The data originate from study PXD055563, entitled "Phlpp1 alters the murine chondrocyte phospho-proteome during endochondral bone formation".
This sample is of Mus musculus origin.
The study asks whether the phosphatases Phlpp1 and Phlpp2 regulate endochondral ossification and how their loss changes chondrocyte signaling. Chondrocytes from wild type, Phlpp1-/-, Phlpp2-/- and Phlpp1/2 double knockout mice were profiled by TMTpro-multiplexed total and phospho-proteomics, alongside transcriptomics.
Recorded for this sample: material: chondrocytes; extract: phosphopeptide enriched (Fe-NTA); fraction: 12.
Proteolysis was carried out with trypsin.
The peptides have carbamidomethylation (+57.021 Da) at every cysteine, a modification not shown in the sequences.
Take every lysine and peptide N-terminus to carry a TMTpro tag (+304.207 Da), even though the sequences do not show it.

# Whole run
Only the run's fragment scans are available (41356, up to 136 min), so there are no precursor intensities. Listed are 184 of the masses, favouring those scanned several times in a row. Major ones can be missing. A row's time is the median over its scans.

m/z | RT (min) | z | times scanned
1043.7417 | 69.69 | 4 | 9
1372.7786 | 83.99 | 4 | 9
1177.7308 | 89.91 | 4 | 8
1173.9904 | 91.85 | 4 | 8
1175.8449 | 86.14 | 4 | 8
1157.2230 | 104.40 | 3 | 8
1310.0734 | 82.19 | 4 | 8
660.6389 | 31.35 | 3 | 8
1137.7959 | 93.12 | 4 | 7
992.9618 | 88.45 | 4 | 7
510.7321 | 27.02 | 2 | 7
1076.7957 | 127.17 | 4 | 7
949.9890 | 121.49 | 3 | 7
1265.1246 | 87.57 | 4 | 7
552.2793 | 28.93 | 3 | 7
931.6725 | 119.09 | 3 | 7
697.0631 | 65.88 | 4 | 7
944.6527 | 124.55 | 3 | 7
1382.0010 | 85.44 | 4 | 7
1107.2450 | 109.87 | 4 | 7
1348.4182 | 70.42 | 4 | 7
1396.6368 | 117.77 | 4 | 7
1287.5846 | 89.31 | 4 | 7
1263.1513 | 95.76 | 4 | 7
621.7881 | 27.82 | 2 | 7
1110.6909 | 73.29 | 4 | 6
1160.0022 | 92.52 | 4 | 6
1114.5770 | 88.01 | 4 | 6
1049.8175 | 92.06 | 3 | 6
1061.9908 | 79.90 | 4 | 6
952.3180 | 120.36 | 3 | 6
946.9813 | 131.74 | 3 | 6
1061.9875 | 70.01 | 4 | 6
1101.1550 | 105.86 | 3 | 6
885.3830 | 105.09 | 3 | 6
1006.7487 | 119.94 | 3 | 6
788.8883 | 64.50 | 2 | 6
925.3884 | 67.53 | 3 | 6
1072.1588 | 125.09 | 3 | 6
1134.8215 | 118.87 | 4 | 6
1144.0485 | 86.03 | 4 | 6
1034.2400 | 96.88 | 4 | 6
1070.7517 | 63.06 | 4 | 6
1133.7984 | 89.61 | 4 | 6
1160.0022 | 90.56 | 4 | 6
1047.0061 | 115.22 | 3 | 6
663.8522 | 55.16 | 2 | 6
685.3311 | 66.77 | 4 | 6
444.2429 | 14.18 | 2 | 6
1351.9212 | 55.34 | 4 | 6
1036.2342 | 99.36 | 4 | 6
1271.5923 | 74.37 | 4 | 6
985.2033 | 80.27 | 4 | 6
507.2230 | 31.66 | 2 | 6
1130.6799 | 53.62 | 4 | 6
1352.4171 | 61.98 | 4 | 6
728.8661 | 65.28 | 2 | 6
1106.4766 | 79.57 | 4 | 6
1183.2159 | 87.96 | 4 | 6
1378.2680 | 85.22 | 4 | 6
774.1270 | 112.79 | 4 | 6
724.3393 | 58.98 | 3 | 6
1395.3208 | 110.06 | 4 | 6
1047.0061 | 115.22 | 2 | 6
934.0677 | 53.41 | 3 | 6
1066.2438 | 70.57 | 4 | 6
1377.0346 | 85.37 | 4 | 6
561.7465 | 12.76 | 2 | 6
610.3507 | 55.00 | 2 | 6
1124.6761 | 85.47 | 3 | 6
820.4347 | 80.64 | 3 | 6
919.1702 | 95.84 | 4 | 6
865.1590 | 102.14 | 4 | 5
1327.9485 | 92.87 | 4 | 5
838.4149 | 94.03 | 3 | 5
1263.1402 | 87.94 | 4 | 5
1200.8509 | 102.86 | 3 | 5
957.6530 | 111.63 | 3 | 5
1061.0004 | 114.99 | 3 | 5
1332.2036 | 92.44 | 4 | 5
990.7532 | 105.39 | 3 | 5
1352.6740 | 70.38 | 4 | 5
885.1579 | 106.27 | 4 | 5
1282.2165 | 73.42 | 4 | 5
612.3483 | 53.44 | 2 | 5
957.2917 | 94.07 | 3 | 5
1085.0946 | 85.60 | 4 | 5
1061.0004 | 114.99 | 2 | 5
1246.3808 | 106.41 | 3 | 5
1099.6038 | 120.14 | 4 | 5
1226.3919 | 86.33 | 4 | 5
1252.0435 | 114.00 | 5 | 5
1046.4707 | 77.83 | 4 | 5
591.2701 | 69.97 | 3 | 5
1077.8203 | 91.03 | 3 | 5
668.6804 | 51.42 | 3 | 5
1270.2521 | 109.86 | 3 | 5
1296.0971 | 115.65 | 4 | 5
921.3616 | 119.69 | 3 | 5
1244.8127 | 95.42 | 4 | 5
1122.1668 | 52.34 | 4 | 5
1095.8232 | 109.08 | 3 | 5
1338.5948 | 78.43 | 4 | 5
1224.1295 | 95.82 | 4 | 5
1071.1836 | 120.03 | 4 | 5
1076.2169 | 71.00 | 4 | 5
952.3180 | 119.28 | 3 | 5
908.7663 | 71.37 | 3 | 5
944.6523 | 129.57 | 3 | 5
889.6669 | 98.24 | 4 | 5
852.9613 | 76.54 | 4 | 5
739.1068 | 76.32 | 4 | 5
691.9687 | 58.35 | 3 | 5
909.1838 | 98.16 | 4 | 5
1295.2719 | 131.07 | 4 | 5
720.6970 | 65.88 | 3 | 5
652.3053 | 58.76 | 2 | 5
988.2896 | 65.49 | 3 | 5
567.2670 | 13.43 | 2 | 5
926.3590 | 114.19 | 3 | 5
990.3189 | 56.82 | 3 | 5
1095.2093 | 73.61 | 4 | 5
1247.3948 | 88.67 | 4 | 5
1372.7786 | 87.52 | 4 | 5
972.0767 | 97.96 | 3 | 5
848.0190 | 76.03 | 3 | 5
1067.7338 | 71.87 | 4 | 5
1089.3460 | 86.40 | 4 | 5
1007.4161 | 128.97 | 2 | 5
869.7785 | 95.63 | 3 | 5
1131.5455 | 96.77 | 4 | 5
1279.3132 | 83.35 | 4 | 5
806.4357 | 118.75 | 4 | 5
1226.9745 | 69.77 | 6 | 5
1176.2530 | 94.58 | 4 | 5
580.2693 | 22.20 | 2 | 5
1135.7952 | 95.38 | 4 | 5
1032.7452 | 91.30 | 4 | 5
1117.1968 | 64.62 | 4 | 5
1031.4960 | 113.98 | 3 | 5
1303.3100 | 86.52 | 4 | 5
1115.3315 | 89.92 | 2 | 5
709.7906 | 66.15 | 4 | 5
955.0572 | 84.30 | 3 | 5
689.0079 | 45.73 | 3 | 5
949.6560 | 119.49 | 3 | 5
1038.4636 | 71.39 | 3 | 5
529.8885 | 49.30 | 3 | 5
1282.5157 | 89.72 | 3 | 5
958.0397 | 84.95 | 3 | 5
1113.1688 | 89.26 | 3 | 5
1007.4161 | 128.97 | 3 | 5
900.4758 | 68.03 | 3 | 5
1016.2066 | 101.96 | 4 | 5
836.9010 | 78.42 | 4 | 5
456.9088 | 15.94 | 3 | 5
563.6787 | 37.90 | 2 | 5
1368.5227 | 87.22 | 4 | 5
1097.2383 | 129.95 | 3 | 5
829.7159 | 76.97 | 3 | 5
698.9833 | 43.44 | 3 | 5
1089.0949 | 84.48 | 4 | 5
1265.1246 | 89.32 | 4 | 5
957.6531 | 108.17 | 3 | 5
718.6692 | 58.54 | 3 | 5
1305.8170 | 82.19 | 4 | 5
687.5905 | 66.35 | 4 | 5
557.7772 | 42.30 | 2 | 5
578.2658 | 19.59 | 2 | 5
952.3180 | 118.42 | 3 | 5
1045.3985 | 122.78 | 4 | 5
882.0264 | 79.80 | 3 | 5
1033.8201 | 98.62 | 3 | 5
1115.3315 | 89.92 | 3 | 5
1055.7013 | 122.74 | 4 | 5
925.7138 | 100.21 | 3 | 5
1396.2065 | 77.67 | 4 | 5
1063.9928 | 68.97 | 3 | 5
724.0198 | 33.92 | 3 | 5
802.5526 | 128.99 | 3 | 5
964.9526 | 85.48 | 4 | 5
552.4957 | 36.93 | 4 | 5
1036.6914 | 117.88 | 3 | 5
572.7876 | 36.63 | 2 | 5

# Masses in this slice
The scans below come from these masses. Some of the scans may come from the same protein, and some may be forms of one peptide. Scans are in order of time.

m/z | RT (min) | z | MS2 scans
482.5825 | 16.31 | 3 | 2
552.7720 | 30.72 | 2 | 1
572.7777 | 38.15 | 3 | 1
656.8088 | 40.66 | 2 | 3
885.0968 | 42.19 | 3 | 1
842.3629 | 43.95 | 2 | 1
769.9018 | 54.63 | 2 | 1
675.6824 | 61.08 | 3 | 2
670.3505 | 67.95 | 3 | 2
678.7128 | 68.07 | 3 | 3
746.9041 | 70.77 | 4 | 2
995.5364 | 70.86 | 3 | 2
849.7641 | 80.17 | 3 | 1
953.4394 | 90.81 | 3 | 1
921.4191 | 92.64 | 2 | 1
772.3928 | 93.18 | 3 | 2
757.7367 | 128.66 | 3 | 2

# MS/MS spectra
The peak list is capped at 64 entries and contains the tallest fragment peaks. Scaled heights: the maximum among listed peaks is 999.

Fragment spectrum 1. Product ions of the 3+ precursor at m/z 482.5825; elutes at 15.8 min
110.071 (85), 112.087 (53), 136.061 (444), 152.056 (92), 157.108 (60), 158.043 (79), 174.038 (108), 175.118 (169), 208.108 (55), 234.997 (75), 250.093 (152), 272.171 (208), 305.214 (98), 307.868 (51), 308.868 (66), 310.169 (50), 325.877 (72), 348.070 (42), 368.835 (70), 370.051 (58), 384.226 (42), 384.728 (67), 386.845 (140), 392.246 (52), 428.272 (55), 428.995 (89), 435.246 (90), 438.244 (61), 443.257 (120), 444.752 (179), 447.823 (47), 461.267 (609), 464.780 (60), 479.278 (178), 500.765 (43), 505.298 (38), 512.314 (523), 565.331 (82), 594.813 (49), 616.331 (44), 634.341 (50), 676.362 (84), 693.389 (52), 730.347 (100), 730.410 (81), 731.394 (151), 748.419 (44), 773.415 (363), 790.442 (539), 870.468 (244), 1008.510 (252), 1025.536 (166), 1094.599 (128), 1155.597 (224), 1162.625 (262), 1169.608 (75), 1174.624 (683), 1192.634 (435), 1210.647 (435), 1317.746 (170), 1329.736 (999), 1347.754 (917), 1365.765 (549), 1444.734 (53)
Match: SS[+79.9663]PPQHRPR, very likely
Annotated peaks: 110.071 [Imm-H], 112.087 [Imm-R-NH3], 157.108 [y1-H2O], 175.118 [y1], 272.171 [y2], 305.214 [tag ion], 392.246 [b1], 428.272 [y3], 461.267 [b2-H3PO4], 565.331 [y4], 616.331 [int. PPQHR], 676.362 [y5-NH3], 693.389 [y5], 773.415 [y6-NH3], 790.442 [y6], 870.468 [y7-NH3]

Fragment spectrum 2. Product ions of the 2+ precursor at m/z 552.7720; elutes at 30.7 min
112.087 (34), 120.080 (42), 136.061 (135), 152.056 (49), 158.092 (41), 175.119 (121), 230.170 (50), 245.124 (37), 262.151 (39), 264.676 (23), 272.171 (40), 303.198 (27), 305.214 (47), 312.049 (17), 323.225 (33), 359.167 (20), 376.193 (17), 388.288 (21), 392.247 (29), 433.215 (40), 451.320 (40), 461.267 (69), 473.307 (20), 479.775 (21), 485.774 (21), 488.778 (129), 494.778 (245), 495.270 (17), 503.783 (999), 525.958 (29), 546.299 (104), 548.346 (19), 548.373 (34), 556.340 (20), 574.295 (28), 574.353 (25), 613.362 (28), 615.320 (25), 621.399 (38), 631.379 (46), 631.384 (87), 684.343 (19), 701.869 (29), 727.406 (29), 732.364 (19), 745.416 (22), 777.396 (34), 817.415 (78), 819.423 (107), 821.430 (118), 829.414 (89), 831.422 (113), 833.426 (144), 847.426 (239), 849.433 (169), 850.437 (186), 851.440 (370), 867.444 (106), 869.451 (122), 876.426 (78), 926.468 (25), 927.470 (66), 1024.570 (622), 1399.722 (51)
Match: SS[+79.9663]LGNSR, near certain
Annotated peaks: 112.087 [Imm-R-NH3], 158.092 [y1-NH3], 175.119 [y1], 245.124 [y2-NH3], 262.151 [y2], 305.214 [tag ion], 359.167 [y3-NH3], 376.193 [y3], 392.247 [b1], 433.215 [y4], 461.267 [b2-H3PO4], 503.783 [precursor-H3PO4^2+], 546.299 [y5], 574.353 [b3-H3PO4], 615.320 [y6-H3PO4], 631.379 [b4-H3PO4], 745.416 [b5-H3PO4]

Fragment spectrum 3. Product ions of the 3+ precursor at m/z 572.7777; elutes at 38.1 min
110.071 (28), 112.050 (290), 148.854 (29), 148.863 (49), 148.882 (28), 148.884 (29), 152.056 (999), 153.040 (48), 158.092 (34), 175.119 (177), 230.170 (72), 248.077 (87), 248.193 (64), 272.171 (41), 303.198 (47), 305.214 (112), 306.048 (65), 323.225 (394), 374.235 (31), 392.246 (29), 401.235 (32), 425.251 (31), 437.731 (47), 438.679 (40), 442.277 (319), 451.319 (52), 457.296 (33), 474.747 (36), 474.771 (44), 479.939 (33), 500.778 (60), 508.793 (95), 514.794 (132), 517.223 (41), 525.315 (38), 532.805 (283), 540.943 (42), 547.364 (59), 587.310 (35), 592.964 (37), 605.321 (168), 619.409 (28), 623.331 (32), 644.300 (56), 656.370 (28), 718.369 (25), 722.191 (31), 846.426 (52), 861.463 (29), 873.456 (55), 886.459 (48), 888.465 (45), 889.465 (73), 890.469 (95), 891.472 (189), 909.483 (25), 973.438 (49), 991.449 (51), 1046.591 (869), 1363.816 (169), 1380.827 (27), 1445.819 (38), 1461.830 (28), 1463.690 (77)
Match: not identified

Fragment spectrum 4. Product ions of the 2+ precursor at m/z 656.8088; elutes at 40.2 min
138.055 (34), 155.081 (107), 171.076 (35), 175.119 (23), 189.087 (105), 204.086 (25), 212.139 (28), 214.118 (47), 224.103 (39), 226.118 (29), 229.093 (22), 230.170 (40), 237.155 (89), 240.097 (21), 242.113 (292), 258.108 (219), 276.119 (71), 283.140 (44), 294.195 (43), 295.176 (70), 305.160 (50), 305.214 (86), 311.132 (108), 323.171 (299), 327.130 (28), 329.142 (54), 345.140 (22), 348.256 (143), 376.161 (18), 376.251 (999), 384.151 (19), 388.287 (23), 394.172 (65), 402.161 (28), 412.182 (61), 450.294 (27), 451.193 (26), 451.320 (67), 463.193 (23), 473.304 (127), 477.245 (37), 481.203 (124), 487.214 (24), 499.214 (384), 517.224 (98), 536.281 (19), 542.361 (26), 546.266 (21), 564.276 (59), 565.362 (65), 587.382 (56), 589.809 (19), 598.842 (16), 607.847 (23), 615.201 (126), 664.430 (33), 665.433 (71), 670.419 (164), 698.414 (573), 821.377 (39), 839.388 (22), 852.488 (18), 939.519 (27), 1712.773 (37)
Match: APPQPGSS[+79.9663]TS, toss-up or APPQPGSSTS[+79.9663], long shot or APPQPGSST[+79.9663]S, long shot
The site of the modification is ambiguous.
Annotated peaks (best match): 155.081 [int. PG], 189.087 [y2-H2O], 224.103 [int. PGS-H2O], 226.118 [int. PQ], 242.113 [int. PGS], 276.119 [y3-H3PO4], 283.140 [int. QPG], 305.214 [tag ion], 323.171 [int. PPQ], 348.256 [a1], 376.251 [b1], 473.304 [b2], 477.245 [int. PPQPG], 517.224 [y6-H3PO4], 542.361 [a3], 564.276 [int. PPQPGS], 615.201 [y6], 670.419 [a4], 698.414 [b4], 839.388 [y9-H3PO4], 852.488 [b6], 939.519 [b7]

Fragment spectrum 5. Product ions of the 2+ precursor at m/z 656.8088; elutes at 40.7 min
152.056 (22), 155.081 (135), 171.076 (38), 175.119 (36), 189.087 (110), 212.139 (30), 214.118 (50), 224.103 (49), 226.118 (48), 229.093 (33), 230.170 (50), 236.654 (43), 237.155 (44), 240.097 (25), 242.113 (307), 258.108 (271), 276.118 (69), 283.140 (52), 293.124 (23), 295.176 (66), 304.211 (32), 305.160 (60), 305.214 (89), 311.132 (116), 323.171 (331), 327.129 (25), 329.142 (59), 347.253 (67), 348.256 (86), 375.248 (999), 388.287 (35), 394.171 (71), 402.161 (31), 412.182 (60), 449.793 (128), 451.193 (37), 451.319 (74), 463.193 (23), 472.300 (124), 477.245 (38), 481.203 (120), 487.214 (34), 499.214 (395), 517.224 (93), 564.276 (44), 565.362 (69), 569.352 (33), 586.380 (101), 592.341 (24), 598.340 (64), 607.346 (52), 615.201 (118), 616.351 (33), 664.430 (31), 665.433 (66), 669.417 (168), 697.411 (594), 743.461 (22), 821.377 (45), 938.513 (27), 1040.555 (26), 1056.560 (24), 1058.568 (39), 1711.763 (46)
Match: APPQPGSS[+79.9663]TS, long shot or APPQPGS[+79.9663]STS, long shot or APPQPGSST[+79.9663]S, long shot or APPQPGSSTS[+79.9663], long shot
The site of the modification is ambiguous.
Annotated peaks (best match): 189.087 [y2-H2O], 276.118 [y3-H3PO4], 305.214 [tag ion], 348.256 [a1], 517.224 [y6-H3PO4], 615.201 [y6]

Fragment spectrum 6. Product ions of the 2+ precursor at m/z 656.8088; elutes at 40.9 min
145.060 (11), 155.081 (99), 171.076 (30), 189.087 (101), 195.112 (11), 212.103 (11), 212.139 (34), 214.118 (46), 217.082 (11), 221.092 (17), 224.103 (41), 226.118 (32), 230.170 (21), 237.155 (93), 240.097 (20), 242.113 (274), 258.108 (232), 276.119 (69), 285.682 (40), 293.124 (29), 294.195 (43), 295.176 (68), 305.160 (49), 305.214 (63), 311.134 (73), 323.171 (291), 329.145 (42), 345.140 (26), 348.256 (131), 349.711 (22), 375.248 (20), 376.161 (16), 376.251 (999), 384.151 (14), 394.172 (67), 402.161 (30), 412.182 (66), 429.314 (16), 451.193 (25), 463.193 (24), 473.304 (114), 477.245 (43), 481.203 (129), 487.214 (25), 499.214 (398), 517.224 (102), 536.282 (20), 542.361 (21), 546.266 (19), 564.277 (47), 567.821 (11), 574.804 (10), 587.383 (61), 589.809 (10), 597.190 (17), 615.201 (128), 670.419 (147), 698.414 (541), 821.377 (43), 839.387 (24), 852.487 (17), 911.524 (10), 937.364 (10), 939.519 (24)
Match: APPQPGSS[+79.9663]TS, toss-up or APPQPGSST[+79.9663]S, long shot or APPQPGSSTS[+79.9663], long shot
The site of the modification is ambiguous.
Annotated peaks (best match): 145.060 [int. GS], 155.081 [int. PG], 189.087 [y2-H2O], 195.112 [int. PP], 224.103 [int. PGS-H2O], 226.118 [int. PQ], 242.113 [int. PGS], 276.119 [y3-H3PO4], 305.214 [tag ion], 323.171 [int. PPQ], 348.256 [a1], 376.251 [b1], 473.304 [b2], 477.245 [int. PPQPG], 517.224 [y6-H3PO4], 542.361 [a3], 564.277 [int. PPQPGS], 597.190 [y6-H2O], 615.201 [y6], 670.419 [a4], 698.414 [b4], 839.387 [y9-H3PO4], 852.487 [b6], 911.524 [a7], 937.364 [y9], 939.519 [b7]

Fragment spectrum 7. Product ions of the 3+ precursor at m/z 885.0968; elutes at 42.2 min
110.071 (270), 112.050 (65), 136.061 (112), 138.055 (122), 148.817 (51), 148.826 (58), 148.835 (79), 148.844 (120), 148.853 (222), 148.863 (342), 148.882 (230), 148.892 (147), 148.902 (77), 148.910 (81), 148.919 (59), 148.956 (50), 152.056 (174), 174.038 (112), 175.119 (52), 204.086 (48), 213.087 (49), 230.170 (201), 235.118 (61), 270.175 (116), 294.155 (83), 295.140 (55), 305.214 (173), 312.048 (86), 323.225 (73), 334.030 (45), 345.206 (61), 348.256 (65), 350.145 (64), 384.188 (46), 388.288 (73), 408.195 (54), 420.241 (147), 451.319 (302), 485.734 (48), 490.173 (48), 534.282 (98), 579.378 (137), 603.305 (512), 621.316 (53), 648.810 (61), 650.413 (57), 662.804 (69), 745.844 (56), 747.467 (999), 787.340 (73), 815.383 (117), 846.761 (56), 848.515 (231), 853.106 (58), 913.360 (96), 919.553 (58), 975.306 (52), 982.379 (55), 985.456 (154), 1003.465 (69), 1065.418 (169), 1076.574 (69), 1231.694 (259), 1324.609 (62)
Match: DNS[+79.9663]PDSTPSHPSQATPAQK, near certain
Annotated peaks: 110.071 [Imm-H], 213.087 [int. PD], 235.118 [int. HP], 305.214 [tag ion], 384.188 [int. PSQA], 420.241 [b1], 451.319 [y1], 534.282 [b2], 579.378 [y2], 603.305 [b3-H3PO4], 650.413 [y3], 662.804 [b10-H3PO4^2+], 747.467 [y4], 815.383 [b5-H3PO4], 848.515 [y5], 913.360 [b5], 919.553 [y6], 982.379 [b6-H2O], 1003.465 [b7-H3PO4], 1231.694 [y9], 1324.609 [b10-H3PO4]

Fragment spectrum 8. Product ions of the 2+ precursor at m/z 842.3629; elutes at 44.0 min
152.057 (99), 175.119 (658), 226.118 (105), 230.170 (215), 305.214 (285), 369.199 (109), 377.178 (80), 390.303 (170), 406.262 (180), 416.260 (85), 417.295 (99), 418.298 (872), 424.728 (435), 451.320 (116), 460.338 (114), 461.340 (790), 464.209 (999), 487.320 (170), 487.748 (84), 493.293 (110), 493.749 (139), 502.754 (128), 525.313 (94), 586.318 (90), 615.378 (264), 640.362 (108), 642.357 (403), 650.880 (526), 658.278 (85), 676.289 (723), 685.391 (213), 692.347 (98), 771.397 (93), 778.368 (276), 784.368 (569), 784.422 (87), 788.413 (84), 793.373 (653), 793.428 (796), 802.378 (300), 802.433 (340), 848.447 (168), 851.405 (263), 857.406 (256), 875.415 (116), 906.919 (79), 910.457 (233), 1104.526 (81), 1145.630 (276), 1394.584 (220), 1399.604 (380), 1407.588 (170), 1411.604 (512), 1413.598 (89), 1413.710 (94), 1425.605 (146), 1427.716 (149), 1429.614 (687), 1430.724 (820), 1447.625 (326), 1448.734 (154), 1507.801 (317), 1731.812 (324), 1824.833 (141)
Match: TSFNSS[+79.9663]PDSSDR, likely or TSFNS[+79.9663]SPDSSDR, long shot
The site of the modification is ambiguous.
Annotated peaks (best match): 175.119 [y1], 305.214 [tag ion], 377.178 [y3], 406.262 [b1], 464.209 [y4], 493.293 [b2], 640.362 [b3], 658.278 [y6-H2O], 676.289 [y6], 793.373 [precursor-H3PO4^2+], 910.457 [b6-H3PO4], 1394.584 [b10]

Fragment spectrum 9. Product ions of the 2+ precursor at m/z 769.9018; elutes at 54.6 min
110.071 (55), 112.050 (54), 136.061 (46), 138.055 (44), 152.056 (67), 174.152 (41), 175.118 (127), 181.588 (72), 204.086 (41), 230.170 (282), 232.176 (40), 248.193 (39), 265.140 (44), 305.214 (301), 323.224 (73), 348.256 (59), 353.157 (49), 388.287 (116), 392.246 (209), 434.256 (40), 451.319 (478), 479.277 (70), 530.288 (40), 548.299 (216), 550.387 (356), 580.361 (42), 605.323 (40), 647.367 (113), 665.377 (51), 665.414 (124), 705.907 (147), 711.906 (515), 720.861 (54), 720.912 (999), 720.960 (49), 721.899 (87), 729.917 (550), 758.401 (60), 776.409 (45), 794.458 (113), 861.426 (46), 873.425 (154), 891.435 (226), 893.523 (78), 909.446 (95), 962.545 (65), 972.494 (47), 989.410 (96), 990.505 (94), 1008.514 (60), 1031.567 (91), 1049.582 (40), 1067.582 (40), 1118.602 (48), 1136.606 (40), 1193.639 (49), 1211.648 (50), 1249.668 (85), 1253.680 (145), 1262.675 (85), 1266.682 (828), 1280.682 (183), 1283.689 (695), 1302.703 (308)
Match: SSS[+79.9663]VEDVK, near certain
Annotated peaks: 305.214 [tag ion], 392.246 [b1], 451.319 [y1], 479.277 [b2], 548.299 [b3-H3PO4], 550.387 [y2], 647.367 [b4-H3PO4], 665.414 [y3], 720.912 [precursor-H3PO4^2+], 776.409 [b5-H3PO4], 794.458 [y4], 891.435 [b6-H3PO4], 893.523 [y5], 962.545 [y6-H3PO4], 989.410 [b6], 990.505 [b7-H3PO4], 1049.582 [y7-H3PO4]

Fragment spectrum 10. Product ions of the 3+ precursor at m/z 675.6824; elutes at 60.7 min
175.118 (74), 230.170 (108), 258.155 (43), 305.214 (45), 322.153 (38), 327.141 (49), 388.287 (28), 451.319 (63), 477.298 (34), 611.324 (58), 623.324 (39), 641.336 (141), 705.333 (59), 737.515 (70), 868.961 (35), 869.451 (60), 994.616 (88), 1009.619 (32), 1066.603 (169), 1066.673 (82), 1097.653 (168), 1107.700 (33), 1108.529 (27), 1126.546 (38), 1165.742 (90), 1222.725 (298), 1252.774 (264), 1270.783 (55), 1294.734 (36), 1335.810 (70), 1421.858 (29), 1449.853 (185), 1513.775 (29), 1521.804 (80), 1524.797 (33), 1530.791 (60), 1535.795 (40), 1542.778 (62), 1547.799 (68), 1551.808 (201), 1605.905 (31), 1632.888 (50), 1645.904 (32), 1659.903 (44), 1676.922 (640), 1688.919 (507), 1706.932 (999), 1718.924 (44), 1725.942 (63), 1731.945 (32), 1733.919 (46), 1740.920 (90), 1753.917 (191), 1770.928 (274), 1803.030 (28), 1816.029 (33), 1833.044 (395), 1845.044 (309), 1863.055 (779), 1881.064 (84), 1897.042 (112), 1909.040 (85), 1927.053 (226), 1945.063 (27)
Match: KQELDLNSS[+79.9663]M[+15.9949]R, toss-up or KQELDLNS[+79.9663]SM[+15.9949]R, toss-up
The site of the modification is ambiguous.
Annotated peaks (best match): 175.118 [y1], 258.155 [y2-CH4SO], 305.214 [tag ion], 322.153 [y2], 705.333 [y6-H3PO4], 737.515 [b1], 994.616 [b3], 1107.700 [b4], 1222.725 [b5], 1335.810 [b6], 1421.858 [a7], 1449.853 [b7], 1605.905 [b9-H3PO4]

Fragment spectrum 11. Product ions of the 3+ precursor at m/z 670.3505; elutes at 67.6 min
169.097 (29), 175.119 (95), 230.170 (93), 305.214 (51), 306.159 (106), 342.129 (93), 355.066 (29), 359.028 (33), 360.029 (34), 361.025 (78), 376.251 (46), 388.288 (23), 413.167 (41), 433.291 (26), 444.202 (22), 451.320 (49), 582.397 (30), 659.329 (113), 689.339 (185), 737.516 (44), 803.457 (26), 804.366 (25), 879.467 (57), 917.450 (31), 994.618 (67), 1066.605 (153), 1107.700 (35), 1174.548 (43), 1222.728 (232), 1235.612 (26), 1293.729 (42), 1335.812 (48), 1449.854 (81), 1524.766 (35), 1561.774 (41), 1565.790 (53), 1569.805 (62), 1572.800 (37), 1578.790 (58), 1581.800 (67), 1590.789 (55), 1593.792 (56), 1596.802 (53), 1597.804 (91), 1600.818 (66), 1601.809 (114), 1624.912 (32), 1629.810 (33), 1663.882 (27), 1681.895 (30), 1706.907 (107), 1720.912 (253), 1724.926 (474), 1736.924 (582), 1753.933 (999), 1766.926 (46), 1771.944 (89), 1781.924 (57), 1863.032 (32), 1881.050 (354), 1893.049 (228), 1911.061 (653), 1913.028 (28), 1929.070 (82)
Match: KQELDLNSS[+79.9663]MR, likely or KQELDLNS[+79.9663]SMR, long shot
The site of the modification is ambiguous.
Annotated peaks (best match): 175.119 [y1], 305.214 [tag ion], 306.159 [y2], 433.291 [b2^2+], 689.339 [y6-H3PO4], 737.516 [b1], 803.457 [b9-H3PO4^2+], 804.366 [y7-H3PO4], 917.450 [y8-H3PO4], 994.618 [b3], 1107.700 [b4], 1174.548 [y10-H3PO4], 1222.728 [b5], 1335.812 [b6], 1449.854 [b7]

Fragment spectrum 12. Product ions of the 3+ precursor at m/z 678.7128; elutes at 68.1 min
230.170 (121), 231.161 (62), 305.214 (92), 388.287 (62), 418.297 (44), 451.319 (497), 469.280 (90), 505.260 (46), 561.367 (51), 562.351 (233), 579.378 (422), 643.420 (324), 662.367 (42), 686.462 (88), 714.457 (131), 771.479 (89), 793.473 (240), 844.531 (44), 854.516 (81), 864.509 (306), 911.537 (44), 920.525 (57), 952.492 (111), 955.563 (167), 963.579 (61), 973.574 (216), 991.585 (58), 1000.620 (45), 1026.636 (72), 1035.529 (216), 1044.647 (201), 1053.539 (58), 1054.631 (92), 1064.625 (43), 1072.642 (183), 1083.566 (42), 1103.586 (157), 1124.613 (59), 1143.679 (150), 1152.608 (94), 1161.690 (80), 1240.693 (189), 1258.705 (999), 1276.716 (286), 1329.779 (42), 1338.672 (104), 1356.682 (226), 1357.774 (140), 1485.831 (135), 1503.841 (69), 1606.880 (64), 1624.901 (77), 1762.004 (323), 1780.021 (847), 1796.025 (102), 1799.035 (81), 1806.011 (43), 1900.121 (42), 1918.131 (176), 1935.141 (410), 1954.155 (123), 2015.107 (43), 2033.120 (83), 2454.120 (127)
Match: RLS[+79.9663]AGTTVADVQK, very likely
Annotated peaks: 231.161 [b1^2+], 305.214 [tag ion], 451.319 [y1], 561.367 [y2-H2O], 562.351 [y2-NH3], 579.378 [y2], 643.420 [b3-H3PO4], 714.457 [b4-H3PO4], 771.479 [b5-H3PO4], 793.473 [y4], 864.509 [y5], 952.492 [b6-H2O], 963.579 [y6], 973.574 [b7-H3PO4], 1053.539 [b7-H2O], 1064.625 [y7], 1072.642 [b8-H3PO4], 1143.679 [b9-H3PO4], 1152.608 [b8-H2O], 1258.705 [b10-H3PO4], 1276.716 [y10-NH3], 1338.672 [b10-H2O], 1356.682 [b10], 1357.774 [b11-H3PO4], 1485.831 [b12-H3PO4]

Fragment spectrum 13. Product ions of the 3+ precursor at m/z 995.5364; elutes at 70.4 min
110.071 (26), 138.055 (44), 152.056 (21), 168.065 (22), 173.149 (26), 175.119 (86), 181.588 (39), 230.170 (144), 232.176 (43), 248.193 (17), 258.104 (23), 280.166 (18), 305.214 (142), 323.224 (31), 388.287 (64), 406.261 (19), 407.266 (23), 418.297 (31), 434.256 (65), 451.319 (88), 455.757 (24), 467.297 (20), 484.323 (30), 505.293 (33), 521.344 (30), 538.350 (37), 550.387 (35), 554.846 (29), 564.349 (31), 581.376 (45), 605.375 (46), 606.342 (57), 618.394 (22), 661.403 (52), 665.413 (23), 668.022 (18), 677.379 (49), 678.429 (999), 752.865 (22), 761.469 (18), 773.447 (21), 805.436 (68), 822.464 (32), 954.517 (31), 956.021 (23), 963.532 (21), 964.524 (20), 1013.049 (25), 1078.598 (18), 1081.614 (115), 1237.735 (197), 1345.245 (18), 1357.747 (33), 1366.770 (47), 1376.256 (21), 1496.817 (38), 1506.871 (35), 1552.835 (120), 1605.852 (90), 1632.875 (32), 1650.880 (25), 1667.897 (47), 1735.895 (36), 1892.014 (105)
Match: EATAQKPTASSGSTVTT[+79.9663]PPPLVR, toss-up or EATAQKPTASSGS[+79.9663]TVTTPPPLVR, long shot or EATAQKPTASS[+79.9663]GSTVTTPPPLVR, long shot or EATAQKPTASSGST[+79.9663]VTTPPPLVR, long shot
The site of the modification is ambiguous.
Annotated peaks (best match): 175.119 [y1], 305.214 [tag ion], 406.261 [a1], 407.266 [int. PPLV], 434.256 [b1], 467.297 [y4-NH3], 484.323 [y4], 505.293 [b2], 564.349 [y5-NH3], 581.376 [y5], 606.342 [b3], 661.403 [y6-NH3], 677.379 [b4], 678.429 [y6], 761.469 [y7-H3PO4], 805.436 [b5], 954.517 [b14-H2O^2+], 963.532 [b14^2+], 1013.049 [b15^2+], 1237.735 [b6], 1506.871 [b9], 1552.835 [y16-H3PO4]

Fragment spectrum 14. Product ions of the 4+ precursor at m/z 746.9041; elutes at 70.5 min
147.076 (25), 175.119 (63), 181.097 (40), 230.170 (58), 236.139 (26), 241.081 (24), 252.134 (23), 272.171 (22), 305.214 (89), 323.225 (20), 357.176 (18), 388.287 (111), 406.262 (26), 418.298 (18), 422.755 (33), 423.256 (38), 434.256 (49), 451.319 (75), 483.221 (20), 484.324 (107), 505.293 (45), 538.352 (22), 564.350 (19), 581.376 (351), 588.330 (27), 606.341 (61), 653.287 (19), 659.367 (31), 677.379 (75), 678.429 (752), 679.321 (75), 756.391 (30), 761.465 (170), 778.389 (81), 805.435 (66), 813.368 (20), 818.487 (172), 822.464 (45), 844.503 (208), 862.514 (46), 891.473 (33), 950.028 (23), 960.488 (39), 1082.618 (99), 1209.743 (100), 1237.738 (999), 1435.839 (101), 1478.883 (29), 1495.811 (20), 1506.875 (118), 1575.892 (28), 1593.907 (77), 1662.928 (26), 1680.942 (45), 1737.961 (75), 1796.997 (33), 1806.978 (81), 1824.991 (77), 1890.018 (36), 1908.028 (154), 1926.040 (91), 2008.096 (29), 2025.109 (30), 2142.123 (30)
Match: EATAQKPTASSGSTVTT[+79.9663]PPPLVR, very likely
Annotated peaks: 175.119 [y1], 305.214 [tag ion], 357.176 [int. PTAS], 406.262 [a1], 434.256 [b1], 484.324 [y4], 505.293 [b2], 564.350 [y5-NH3], 581.376 [y5], 588.330 [b3-H2O], 606.341 [b3], 659.367 [b4-H2O], 677.379 [b4], 678.429 [y6], 761.465 [y7-H3PO4], 805.435 [b5], 862.514 [y8-H3PO4], 960.488 [y8], 1209.743 [a6], 1237.738 [b6], 1435.839 [b8], 1478.883 [a9], 1506.875 [b9], 1575.892 [b10-H2O], 1593.907 [b10], 1662.928 [b11-H2O], 1680.942 [b11], 1737.961 [b12], 1796.997 [a13], 1806.978 [b13-H2O], 1824.991 [b13], 1908.028 [b14-H2O], 1926.040 [b14], 2008.096 [b15-NH3], 2025.109 [b15]

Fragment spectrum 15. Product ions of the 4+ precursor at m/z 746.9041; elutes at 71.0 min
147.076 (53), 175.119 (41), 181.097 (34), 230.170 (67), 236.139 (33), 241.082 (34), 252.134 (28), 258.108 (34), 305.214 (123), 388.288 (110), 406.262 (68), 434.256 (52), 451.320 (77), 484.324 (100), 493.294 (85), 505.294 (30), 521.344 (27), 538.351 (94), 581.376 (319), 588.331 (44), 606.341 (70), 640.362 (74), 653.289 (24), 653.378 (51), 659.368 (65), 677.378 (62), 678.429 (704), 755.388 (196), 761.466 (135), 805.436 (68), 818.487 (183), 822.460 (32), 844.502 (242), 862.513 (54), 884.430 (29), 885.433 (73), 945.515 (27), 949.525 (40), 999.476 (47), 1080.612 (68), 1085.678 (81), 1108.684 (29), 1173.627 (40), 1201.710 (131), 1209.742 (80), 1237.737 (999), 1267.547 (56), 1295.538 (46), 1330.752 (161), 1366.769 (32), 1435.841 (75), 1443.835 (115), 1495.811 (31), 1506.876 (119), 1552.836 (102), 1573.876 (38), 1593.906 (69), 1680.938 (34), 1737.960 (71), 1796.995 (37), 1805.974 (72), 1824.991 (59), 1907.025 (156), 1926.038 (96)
Same precursor as scan 14 and at about the same time. Recurring here: that scan's b11, b12, b13, b14, y1, y4, y5 and y6.
Match: EATAQKPTASSGSTVTT[+79.9663]PPPLVR, near certain
Annotated peaks: 175.119 [y1], 305.214 [tag ion], 406.262 [a1], 434.256 [b1], 484.324 [y4], 505.294 [b2], 581.376 [y5], 588.331 [b3-H2O], 606.341 [b3], 659.368 [b4-H2O], 677.378 [b4], 678.429 [y6], 761.466 [y7-H3PO4], 805.436 [b5], 862.513 [y8-H3PO4], 1209.742 [a6], 1237.737 [b6], 1435.841 [b8], 1506.876 [b9], 1552.836 [y16-H3PO4], 1593.906 [b10], 1680.938 [b11], 1737.960 [b12], 1796.995 [a13], 1824.991 [b13], 1926.038 [b14]

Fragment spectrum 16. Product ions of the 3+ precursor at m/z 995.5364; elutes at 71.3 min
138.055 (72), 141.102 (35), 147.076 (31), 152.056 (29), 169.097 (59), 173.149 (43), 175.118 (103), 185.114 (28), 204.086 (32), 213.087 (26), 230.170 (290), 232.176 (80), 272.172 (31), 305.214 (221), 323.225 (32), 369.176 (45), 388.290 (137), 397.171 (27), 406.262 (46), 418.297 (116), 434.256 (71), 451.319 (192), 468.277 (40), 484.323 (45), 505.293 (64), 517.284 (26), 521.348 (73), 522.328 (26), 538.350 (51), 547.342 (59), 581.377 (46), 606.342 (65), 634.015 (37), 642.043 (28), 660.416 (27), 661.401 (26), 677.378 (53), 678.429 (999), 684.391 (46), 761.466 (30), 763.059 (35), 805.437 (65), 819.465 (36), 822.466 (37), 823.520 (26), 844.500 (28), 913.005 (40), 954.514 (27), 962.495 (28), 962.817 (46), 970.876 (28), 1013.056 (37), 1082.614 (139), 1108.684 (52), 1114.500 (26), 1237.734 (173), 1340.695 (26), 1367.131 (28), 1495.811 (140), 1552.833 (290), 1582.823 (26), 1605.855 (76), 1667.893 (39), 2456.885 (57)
Same neutral mass as scan 14, in a different charge state. Shared peaks include that scan's b3, b4, b5, b6, y1, y4, y5 and y6.
Match: EATAQKPTASSGSTVTT[+79.9663]PPPLVR, likely or EATAQKPTASSGST[+79.9663]VTTPPPLVR, long shot or EATAQKPTASSGSTVT[+79.9663]TPPPLVR, long shot
The site of the modification is ambiguous.
Annotated peaks (best match): 175.118 [y1], 305.214 [tag ion], 406.262 [a1], 434.256 [b1], 484.323 [y4], 505.293 [b2], 581.377 [y5], 606.342 [b3], 661.401 [y6-NH3], 677.378 [b4], 678.429 [y6], 761.466 [y7-H3PO4], 805.437 [b5], 913.005 [b13^2+], 954.514 [b14-H2O^2+], 1013.056 [b15^2+], 1237.734 [b6], 1552.833 [y16-H3PO4]

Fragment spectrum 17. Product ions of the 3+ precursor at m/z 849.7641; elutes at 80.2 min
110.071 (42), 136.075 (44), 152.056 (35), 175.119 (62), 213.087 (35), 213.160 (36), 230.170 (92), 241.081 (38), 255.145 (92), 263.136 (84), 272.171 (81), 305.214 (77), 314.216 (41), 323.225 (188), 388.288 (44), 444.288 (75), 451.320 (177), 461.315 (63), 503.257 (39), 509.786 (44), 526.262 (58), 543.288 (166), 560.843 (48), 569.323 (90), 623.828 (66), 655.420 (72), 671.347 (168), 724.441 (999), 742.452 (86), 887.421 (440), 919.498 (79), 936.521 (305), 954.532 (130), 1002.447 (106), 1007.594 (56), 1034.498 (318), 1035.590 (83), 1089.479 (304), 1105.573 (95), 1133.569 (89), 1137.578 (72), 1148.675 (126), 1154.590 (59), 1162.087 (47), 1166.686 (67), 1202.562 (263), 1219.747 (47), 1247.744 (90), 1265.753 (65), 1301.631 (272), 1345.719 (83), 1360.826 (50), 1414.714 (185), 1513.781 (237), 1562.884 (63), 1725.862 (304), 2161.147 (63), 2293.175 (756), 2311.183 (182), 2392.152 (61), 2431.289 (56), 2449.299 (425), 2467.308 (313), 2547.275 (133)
Match: RPPS[+79.9663]PDVIVLSDSEQPSSPR, near certain
Annotated peaks: 175.119 [y1], 213.087 [int. PD], 213.160 [int. VI], 255.145 [y2-NH3], 272.171 [y2], 305.214 [tag ion], 461.315 [b1], 526.262 [y5-NH3], 543.288 [y5], 623.828 [b8^2+], 655.420 [b3], 671.347 [y6], 724.441 [b4-H3PO4], 887.421 [y8], 936.521 [b6-H3PO4], 1002.447 [y9], 1034.498 [b6], 1035.590 [b7-H3PO4], 1089.479 [y10], 1105.573 [a7], 1133.569 [b7], 1148.675 [b8-H3PO4], 1202.562 [y11], 1247.744 [b9-H3PO4], 1301.631 [y12], 1345.719 [b9], 1360.826 [b10-H3PO4], 1414.714 [y13], 1513.781 [y14], 1562.884 [b12-H3PO4], 1725.862 [y16], 2547.275 [precursor]

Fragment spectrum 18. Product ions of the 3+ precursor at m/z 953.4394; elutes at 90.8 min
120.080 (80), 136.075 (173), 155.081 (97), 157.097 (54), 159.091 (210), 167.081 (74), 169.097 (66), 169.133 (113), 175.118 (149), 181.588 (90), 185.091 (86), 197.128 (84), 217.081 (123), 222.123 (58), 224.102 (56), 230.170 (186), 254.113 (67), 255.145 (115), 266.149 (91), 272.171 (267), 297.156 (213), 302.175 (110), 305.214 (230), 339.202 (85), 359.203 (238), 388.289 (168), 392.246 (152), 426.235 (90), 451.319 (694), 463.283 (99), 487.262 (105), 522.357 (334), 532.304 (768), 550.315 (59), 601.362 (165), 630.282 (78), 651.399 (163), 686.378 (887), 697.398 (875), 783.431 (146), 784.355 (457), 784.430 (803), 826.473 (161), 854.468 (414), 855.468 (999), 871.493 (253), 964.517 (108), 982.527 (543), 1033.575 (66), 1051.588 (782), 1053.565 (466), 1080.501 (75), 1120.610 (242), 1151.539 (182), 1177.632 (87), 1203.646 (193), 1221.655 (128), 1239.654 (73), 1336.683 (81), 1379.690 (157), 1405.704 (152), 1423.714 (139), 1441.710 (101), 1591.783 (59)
Match: SAS[+79.9663]PGPAQAWSDTS[+79.9663]PVASPLQSPR, near certain
Annotated peaks: 155.081 [int. PG], 157.097 [int. SP-CO], 159.091 [Imm-W], 167.081 [int. SP-H2O], 169.097 [int. PA], 169.133 [int. PV-CO], 175.118 [y1], 185.091 [int. SP], 197.128 [int. PV], 217.081 [int. DT], 255.145 [y2-NH3], 272.171 [y2], 297.156 [int. PAQ], 305.214 [tag ion], 339.202 [int. PLQ], 359.203 [y3], 392.246 [b1], 426.235 [int. SPLQ], 463.283 [b2], 487.262 [y4], 532.304 [b3-H3PO4], 630.282 [b3], 686.378 [b5-H3PO4], 697.398 [y6], 783.431 [b6-H3PO4], 784.355 [b5], 784.430 [y7], 854.468 [b7-H3PO4], 855.468 [y8], 982.527 [b8-H3PO4], 1033.575 [y10-H2O], 1051.588 [y10], 1053.565 [b9-H3PO4], 1080.501 [b8], 1120.610 [y11-H3PO4], 1151.539 [b9], 1221.655 [y12-H3PO4], 1336.683 [y13-H3PO4], 1423.714 [y14-H3PO4], 1441.710 [b12-H3PO4]

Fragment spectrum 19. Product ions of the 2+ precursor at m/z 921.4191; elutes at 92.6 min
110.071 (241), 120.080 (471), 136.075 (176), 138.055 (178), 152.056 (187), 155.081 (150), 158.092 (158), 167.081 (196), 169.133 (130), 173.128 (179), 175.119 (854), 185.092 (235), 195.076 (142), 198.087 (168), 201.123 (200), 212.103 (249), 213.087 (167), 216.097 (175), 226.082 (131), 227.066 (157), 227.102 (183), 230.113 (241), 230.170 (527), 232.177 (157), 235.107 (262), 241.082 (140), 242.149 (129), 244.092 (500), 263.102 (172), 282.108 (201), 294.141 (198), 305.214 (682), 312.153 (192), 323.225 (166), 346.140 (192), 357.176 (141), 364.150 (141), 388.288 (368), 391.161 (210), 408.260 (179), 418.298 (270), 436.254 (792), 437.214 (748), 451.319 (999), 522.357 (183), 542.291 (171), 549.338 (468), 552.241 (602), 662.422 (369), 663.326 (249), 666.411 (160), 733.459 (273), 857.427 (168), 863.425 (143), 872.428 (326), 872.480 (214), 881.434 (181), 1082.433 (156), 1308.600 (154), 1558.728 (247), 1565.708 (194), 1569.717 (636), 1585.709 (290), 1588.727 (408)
Match: MLLAS[+79.9663]TSSDDFDR, toss-up or MLLAST[+79.9663]SSDDFDR, long shot or MLLASTS[+79.9663]SDDFDR, long shot or MLLASTSS[+79.9663]DDFDR, long shot
The site of the modification is ambiguous.
Annotated peaks (best match): 120.080 [Imm-F], 158.092 [y1-NH3], 175.119 [y1], 305.214 [tag ion], 408.260 [a1], 436.254 [b1], 437.214 [y3], 549.338 [b2], 552.241 [y4], 662.422 [b3], 733.459 [b4], 872.428 [precursor-H3PO4^2+], 1082.433 [y10-H3PO4], 1308.600 [y12-H3PO4]

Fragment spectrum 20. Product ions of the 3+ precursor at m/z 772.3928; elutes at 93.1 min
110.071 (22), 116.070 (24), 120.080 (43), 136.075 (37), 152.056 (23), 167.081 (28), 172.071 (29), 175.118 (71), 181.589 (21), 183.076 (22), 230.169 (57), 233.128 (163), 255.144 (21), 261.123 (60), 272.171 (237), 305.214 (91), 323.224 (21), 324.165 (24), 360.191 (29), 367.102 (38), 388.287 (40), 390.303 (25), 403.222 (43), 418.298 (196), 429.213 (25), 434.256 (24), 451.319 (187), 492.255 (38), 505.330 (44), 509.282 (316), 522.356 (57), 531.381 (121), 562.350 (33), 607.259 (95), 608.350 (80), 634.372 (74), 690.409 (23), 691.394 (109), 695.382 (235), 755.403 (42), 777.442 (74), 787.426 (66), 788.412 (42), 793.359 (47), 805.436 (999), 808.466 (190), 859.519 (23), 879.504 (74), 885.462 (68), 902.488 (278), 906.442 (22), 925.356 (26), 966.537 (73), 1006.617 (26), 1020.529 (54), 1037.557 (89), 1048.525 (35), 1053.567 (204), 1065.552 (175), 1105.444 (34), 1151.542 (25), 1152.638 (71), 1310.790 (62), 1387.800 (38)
Match: LSEGNPYVSSALSVPAS[+79.9663]PR, near certain
Annotated peaks: 136.075 [Imm-Y], 172.071 [int. GN], 175.118 [y1], 233.128 [int. PY-CO], 255.144 [y2-NH3], 261.123 [int. PY], 272.171 [y2], 305.214 [tag ion], 360.191 [int. PYV], 390.303 [a1], 418.298 [b1], 505.330 [b2], 509.282 [y5-H3PO4], 607.259 [y5], 608.350 [y6-H3PO4], 634.372 [b3], 691.394 [b4], 695.382 [y7-H3PO4], 777.442 [a5], 787.426 [b5-H2O], 788.412 [b5-NH3], 793.359 [y7], 805.436 [b5], 808.466 [y8-H3PO4], 879.504 [y9-H3PO4], 885.462 [b6-NH3], 902.488 [b6], 906.442 [y8], 966.537 [y10-H3PO4], 1037.557 [a7], 1048.525 [b7-NH3], 1053.567 [y11-H3PO4], 1065.552 [b7], 1151.542 [y11], 1152.638 [y12-H3PO4]

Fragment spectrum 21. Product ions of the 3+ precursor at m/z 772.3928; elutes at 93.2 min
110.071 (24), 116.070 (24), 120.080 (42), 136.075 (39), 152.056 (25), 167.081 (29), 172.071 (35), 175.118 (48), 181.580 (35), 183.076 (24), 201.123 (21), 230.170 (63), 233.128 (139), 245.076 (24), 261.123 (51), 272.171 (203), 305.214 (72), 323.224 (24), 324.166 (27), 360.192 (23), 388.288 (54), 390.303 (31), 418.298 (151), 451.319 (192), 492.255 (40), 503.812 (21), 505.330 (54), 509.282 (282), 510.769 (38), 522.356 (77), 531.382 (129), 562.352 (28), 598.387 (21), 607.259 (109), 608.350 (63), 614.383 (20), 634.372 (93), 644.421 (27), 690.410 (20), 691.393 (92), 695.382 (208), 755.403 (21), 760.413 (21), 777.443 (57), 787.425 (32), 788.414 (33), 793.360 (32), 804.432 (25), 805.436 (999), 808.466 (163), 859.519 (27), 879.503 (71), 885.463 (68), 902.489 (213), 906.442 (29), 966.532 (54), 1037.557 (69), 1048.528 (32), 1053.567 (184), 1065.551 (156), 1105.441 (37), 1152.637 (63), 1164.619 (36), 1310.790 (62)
The same precursor as scan 20 and at about the same time. Shared peaks include scan 20's b5, b6, b7, y1, y2, y5, y7 and y8.
Match: LSEGNPYVSSALSVPAS[+79.9663]PR, near certain
Annotated peaks: 136.075 [Imm-Y], 172.071 [int. GN], 175.118 [y1], 201.123 [int. LS], 233.128 [int. PY-CO], 261.123 [int. PY], 272.171 [y2], 305.214 [tag ion], 360.192 [int. PYV], 390.303 [a1], 418.298 [b1], 505.330 [b2], 509.282 [y5-H3PO4], 607.259 [y5], 608.350 [y6-H3PO4], 634.372 [b3], 691.393 [b4], 695.382 [y7-H3PO4], 777.443 [a5], 787.425 [b5-H2O], 788.414 [b5-NH3], 793.360 [y7], 805.436 [b5], 808.466 [y8-H3PO4], 879.503 [y9-H3PO4], 885.463 [b6-NH3], 902.489 [b6], 906.442 [y8], 966.532 [y10-H3PO4], 1037.557 [a7], 1048.528 [b7-NH3], 1053.567 [y11-H3PO4], 1065.551 [b7], 1152.637 [y12-H3PO4], 1164.619 [b8]

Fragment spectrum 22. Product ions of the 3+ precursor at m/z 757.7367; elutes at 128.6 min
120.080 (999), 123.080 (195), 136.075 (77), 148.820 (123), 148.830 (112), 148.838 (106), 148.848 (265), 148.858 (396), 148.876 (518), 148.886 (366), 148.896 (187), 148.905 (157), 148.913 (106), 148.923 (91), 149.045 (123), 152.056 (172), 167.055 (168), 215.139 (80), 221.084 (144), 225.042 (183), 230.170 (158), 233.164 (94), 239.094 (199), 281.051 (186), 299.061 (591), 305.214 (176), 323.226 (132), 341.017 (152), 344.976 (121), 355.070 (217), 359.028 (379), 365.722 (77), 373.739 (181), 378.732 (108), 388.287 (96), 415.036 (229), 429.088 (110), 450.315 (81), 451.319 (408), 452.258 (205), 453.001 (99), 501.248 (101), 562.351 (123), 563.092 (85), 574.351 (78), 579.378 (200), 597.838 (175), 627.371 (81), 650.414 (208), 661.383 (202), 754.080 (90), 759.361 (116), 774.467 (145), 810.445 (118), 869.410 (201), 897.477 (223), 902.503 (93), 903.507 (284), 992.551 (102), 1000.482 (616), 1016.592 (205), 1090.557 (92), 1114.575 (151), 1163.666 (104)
Match: SLS[+79.9663]SLELFLSCAQK, toss-up or SLSS[+79.9663]LELFLSCAQK, long shot or S[+79.9663]LSSLELFLSCAQK, long shot
The site of the modification is ambiguous.
Annotated peaks (best match): 120.080 [Imm-F], 305.214 [tag ion], 451.319 [y1], 562.351 [y2-NH3], 574.351 [b3-H3PO4], 579.378 [y2], 650.414 [y3], 661.383 [b4-H3PO4], 759.361 [b4], 774.467 [b5-H3PO4], 810.445 [y4], 897.477 [y5], 903.507 [b6-H3PO4], 992.551 [y6-H2O], 1016.592 [b7-H3PO4], 1114.575 [b7], 1163.666 [b8-H3PO4]

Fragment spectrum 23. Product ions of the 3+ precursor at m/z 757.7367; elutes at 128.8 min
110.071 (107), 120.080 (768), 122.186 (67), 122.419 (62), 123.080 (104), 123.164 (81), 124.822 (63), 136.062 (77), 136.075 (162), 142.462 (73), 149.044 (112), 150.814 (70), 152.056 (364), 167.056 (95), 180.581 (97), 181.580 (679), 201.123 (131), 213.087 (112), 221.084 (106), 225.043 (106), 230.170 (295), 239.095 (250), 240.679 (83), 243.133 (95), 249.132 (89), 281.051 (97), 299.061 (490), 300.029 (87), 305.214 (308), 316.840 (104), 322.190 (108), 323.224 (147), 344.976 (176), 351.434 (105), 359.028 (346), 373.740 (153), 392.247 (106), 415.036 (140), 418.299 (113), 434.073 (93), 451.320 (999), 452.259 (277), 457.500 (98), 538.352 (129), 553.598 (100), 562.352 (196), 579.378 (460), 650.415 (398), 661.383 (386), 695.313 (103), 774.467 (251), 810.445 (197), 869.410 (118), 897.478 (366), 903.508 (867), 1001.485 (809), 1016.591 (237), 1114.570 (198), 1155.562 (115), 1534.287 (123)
Match: SLS[+79.9663]SLELFLSCAQK, toss-up or SLSS[+79.9663]LELFLSCAQK, toss-up
The site of the modification is ambiguous.
Annotated peaks (best match): 120.080 [Imm-F], 201.123 [int. SL], 243.133 [int. LE], 305.214 [tag ion], 392.247 [b1], 451.320 [y1], 562.352 [y2-NH3], 579.378 [y2], 650.415 [y3], 661.383 [b4-H3PO4], 774.467 [b5-H3PO4], 810.445 [y4], 897.478 [y5], 903.508 [b6-H3PO4], 1001.485 [b6], 1016.591 [b7-H3PO4], 1114.570 [b7]

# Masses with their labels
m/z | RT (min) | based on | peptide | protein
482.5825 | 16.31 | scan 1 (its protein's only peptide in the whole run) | SS[+79.9663]PPQHRPR | Efs (rests on one peptide)
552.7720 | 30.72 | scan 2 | SS[+79.9663]LGNSR | Phldb2
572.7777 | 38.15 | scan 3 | not assigned | -
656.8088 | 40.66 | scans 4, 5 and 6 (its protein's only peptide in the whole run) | APPQPGSS[+79.9663]TS (site uncertain) | Ddx24 (rests on one peptide)
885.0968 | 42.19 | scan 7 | DNS[+79.9663]PDSTPSHPSQATPAQK | Ankrd12
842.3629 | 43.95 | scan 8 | TSFNSS[+79.9663]PDSSDR (site uncertain) | Cnksr1
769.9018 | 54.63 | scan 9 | SSS[+79.9663]VEDVK | Ankrd12
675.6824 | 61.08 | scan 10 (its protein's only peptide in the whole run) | KQELDLNSS[+79.9663]M[+15.9949]R (site uncertain) | Pals1 (rests on one peptide)
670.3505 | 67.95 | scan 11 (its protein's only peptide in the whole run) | KQELDLNSS[+79.9663]MR (site uncertain) | Pals1 (rests on one peptide)
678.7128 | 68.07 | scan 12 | RLS[+79.9663]AGTTVADVQK | Phldb2
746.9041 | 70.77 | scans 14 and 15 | EATAQKPTASSGSTVTT[+79.9663]PPPLVR | Gatad2a
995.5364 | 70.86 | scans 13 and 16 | EATAQKPTASSGSTVTT[+79.9663]PPPLVR (site uncertain) | Gatad2a
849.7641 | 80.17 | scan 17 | RPPS[+79.9663]PDVIVLSDSEQPSSPR | Gatad2a
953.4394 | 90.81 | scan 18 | SAS[+79.9663]PGPAQAWSDTS[+79.9663]PVASPLQSPR | Cnksr1
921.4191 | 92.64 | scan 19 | MLLAS[+79.9663]TSSDDFDR (site uncertain) | Phldb2
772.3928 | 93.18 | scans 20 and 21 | LSEGNPYVSSALSVPAS[+79.9663]PR | Phldb2
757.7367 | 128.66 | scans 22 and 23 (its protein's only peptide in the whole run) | SLS[+79.9663]SLELFLSCAQK (site uncertain) | Ccdc91 (rests on one peptide)

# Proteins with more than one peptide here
- Scans 2, 12, 19, 20 and 21: 4 peptides of Pleckstrin homology-like domain family B member 2 (Phldb2, Q8K1N2). These scans cover residues 275-281, 317-335, 340-352 and 463-475 of its 1249 residues.
- Scans 7 and 9: 2 peptides of Ankyrin repeat domain 12 (Ankrd12, G5E893). These scans cover residues 147-165 and 1269-1276 of its 2041 residues.
- Scans 8 and 18: 2 peptides of Connector enhancer of kinase suppressor of Ras 1 (Cnksr1, A2A9K7). These scans cover residues 520-555 of its 700 residues.
- Scans 13, 14, 15, 16 and 17: 2 peptides of Transcriptional repressor p66 alpha (Gatad2a, Q8CHY6). These scans cover residues 93-112 and 169-191 of its 629 residues.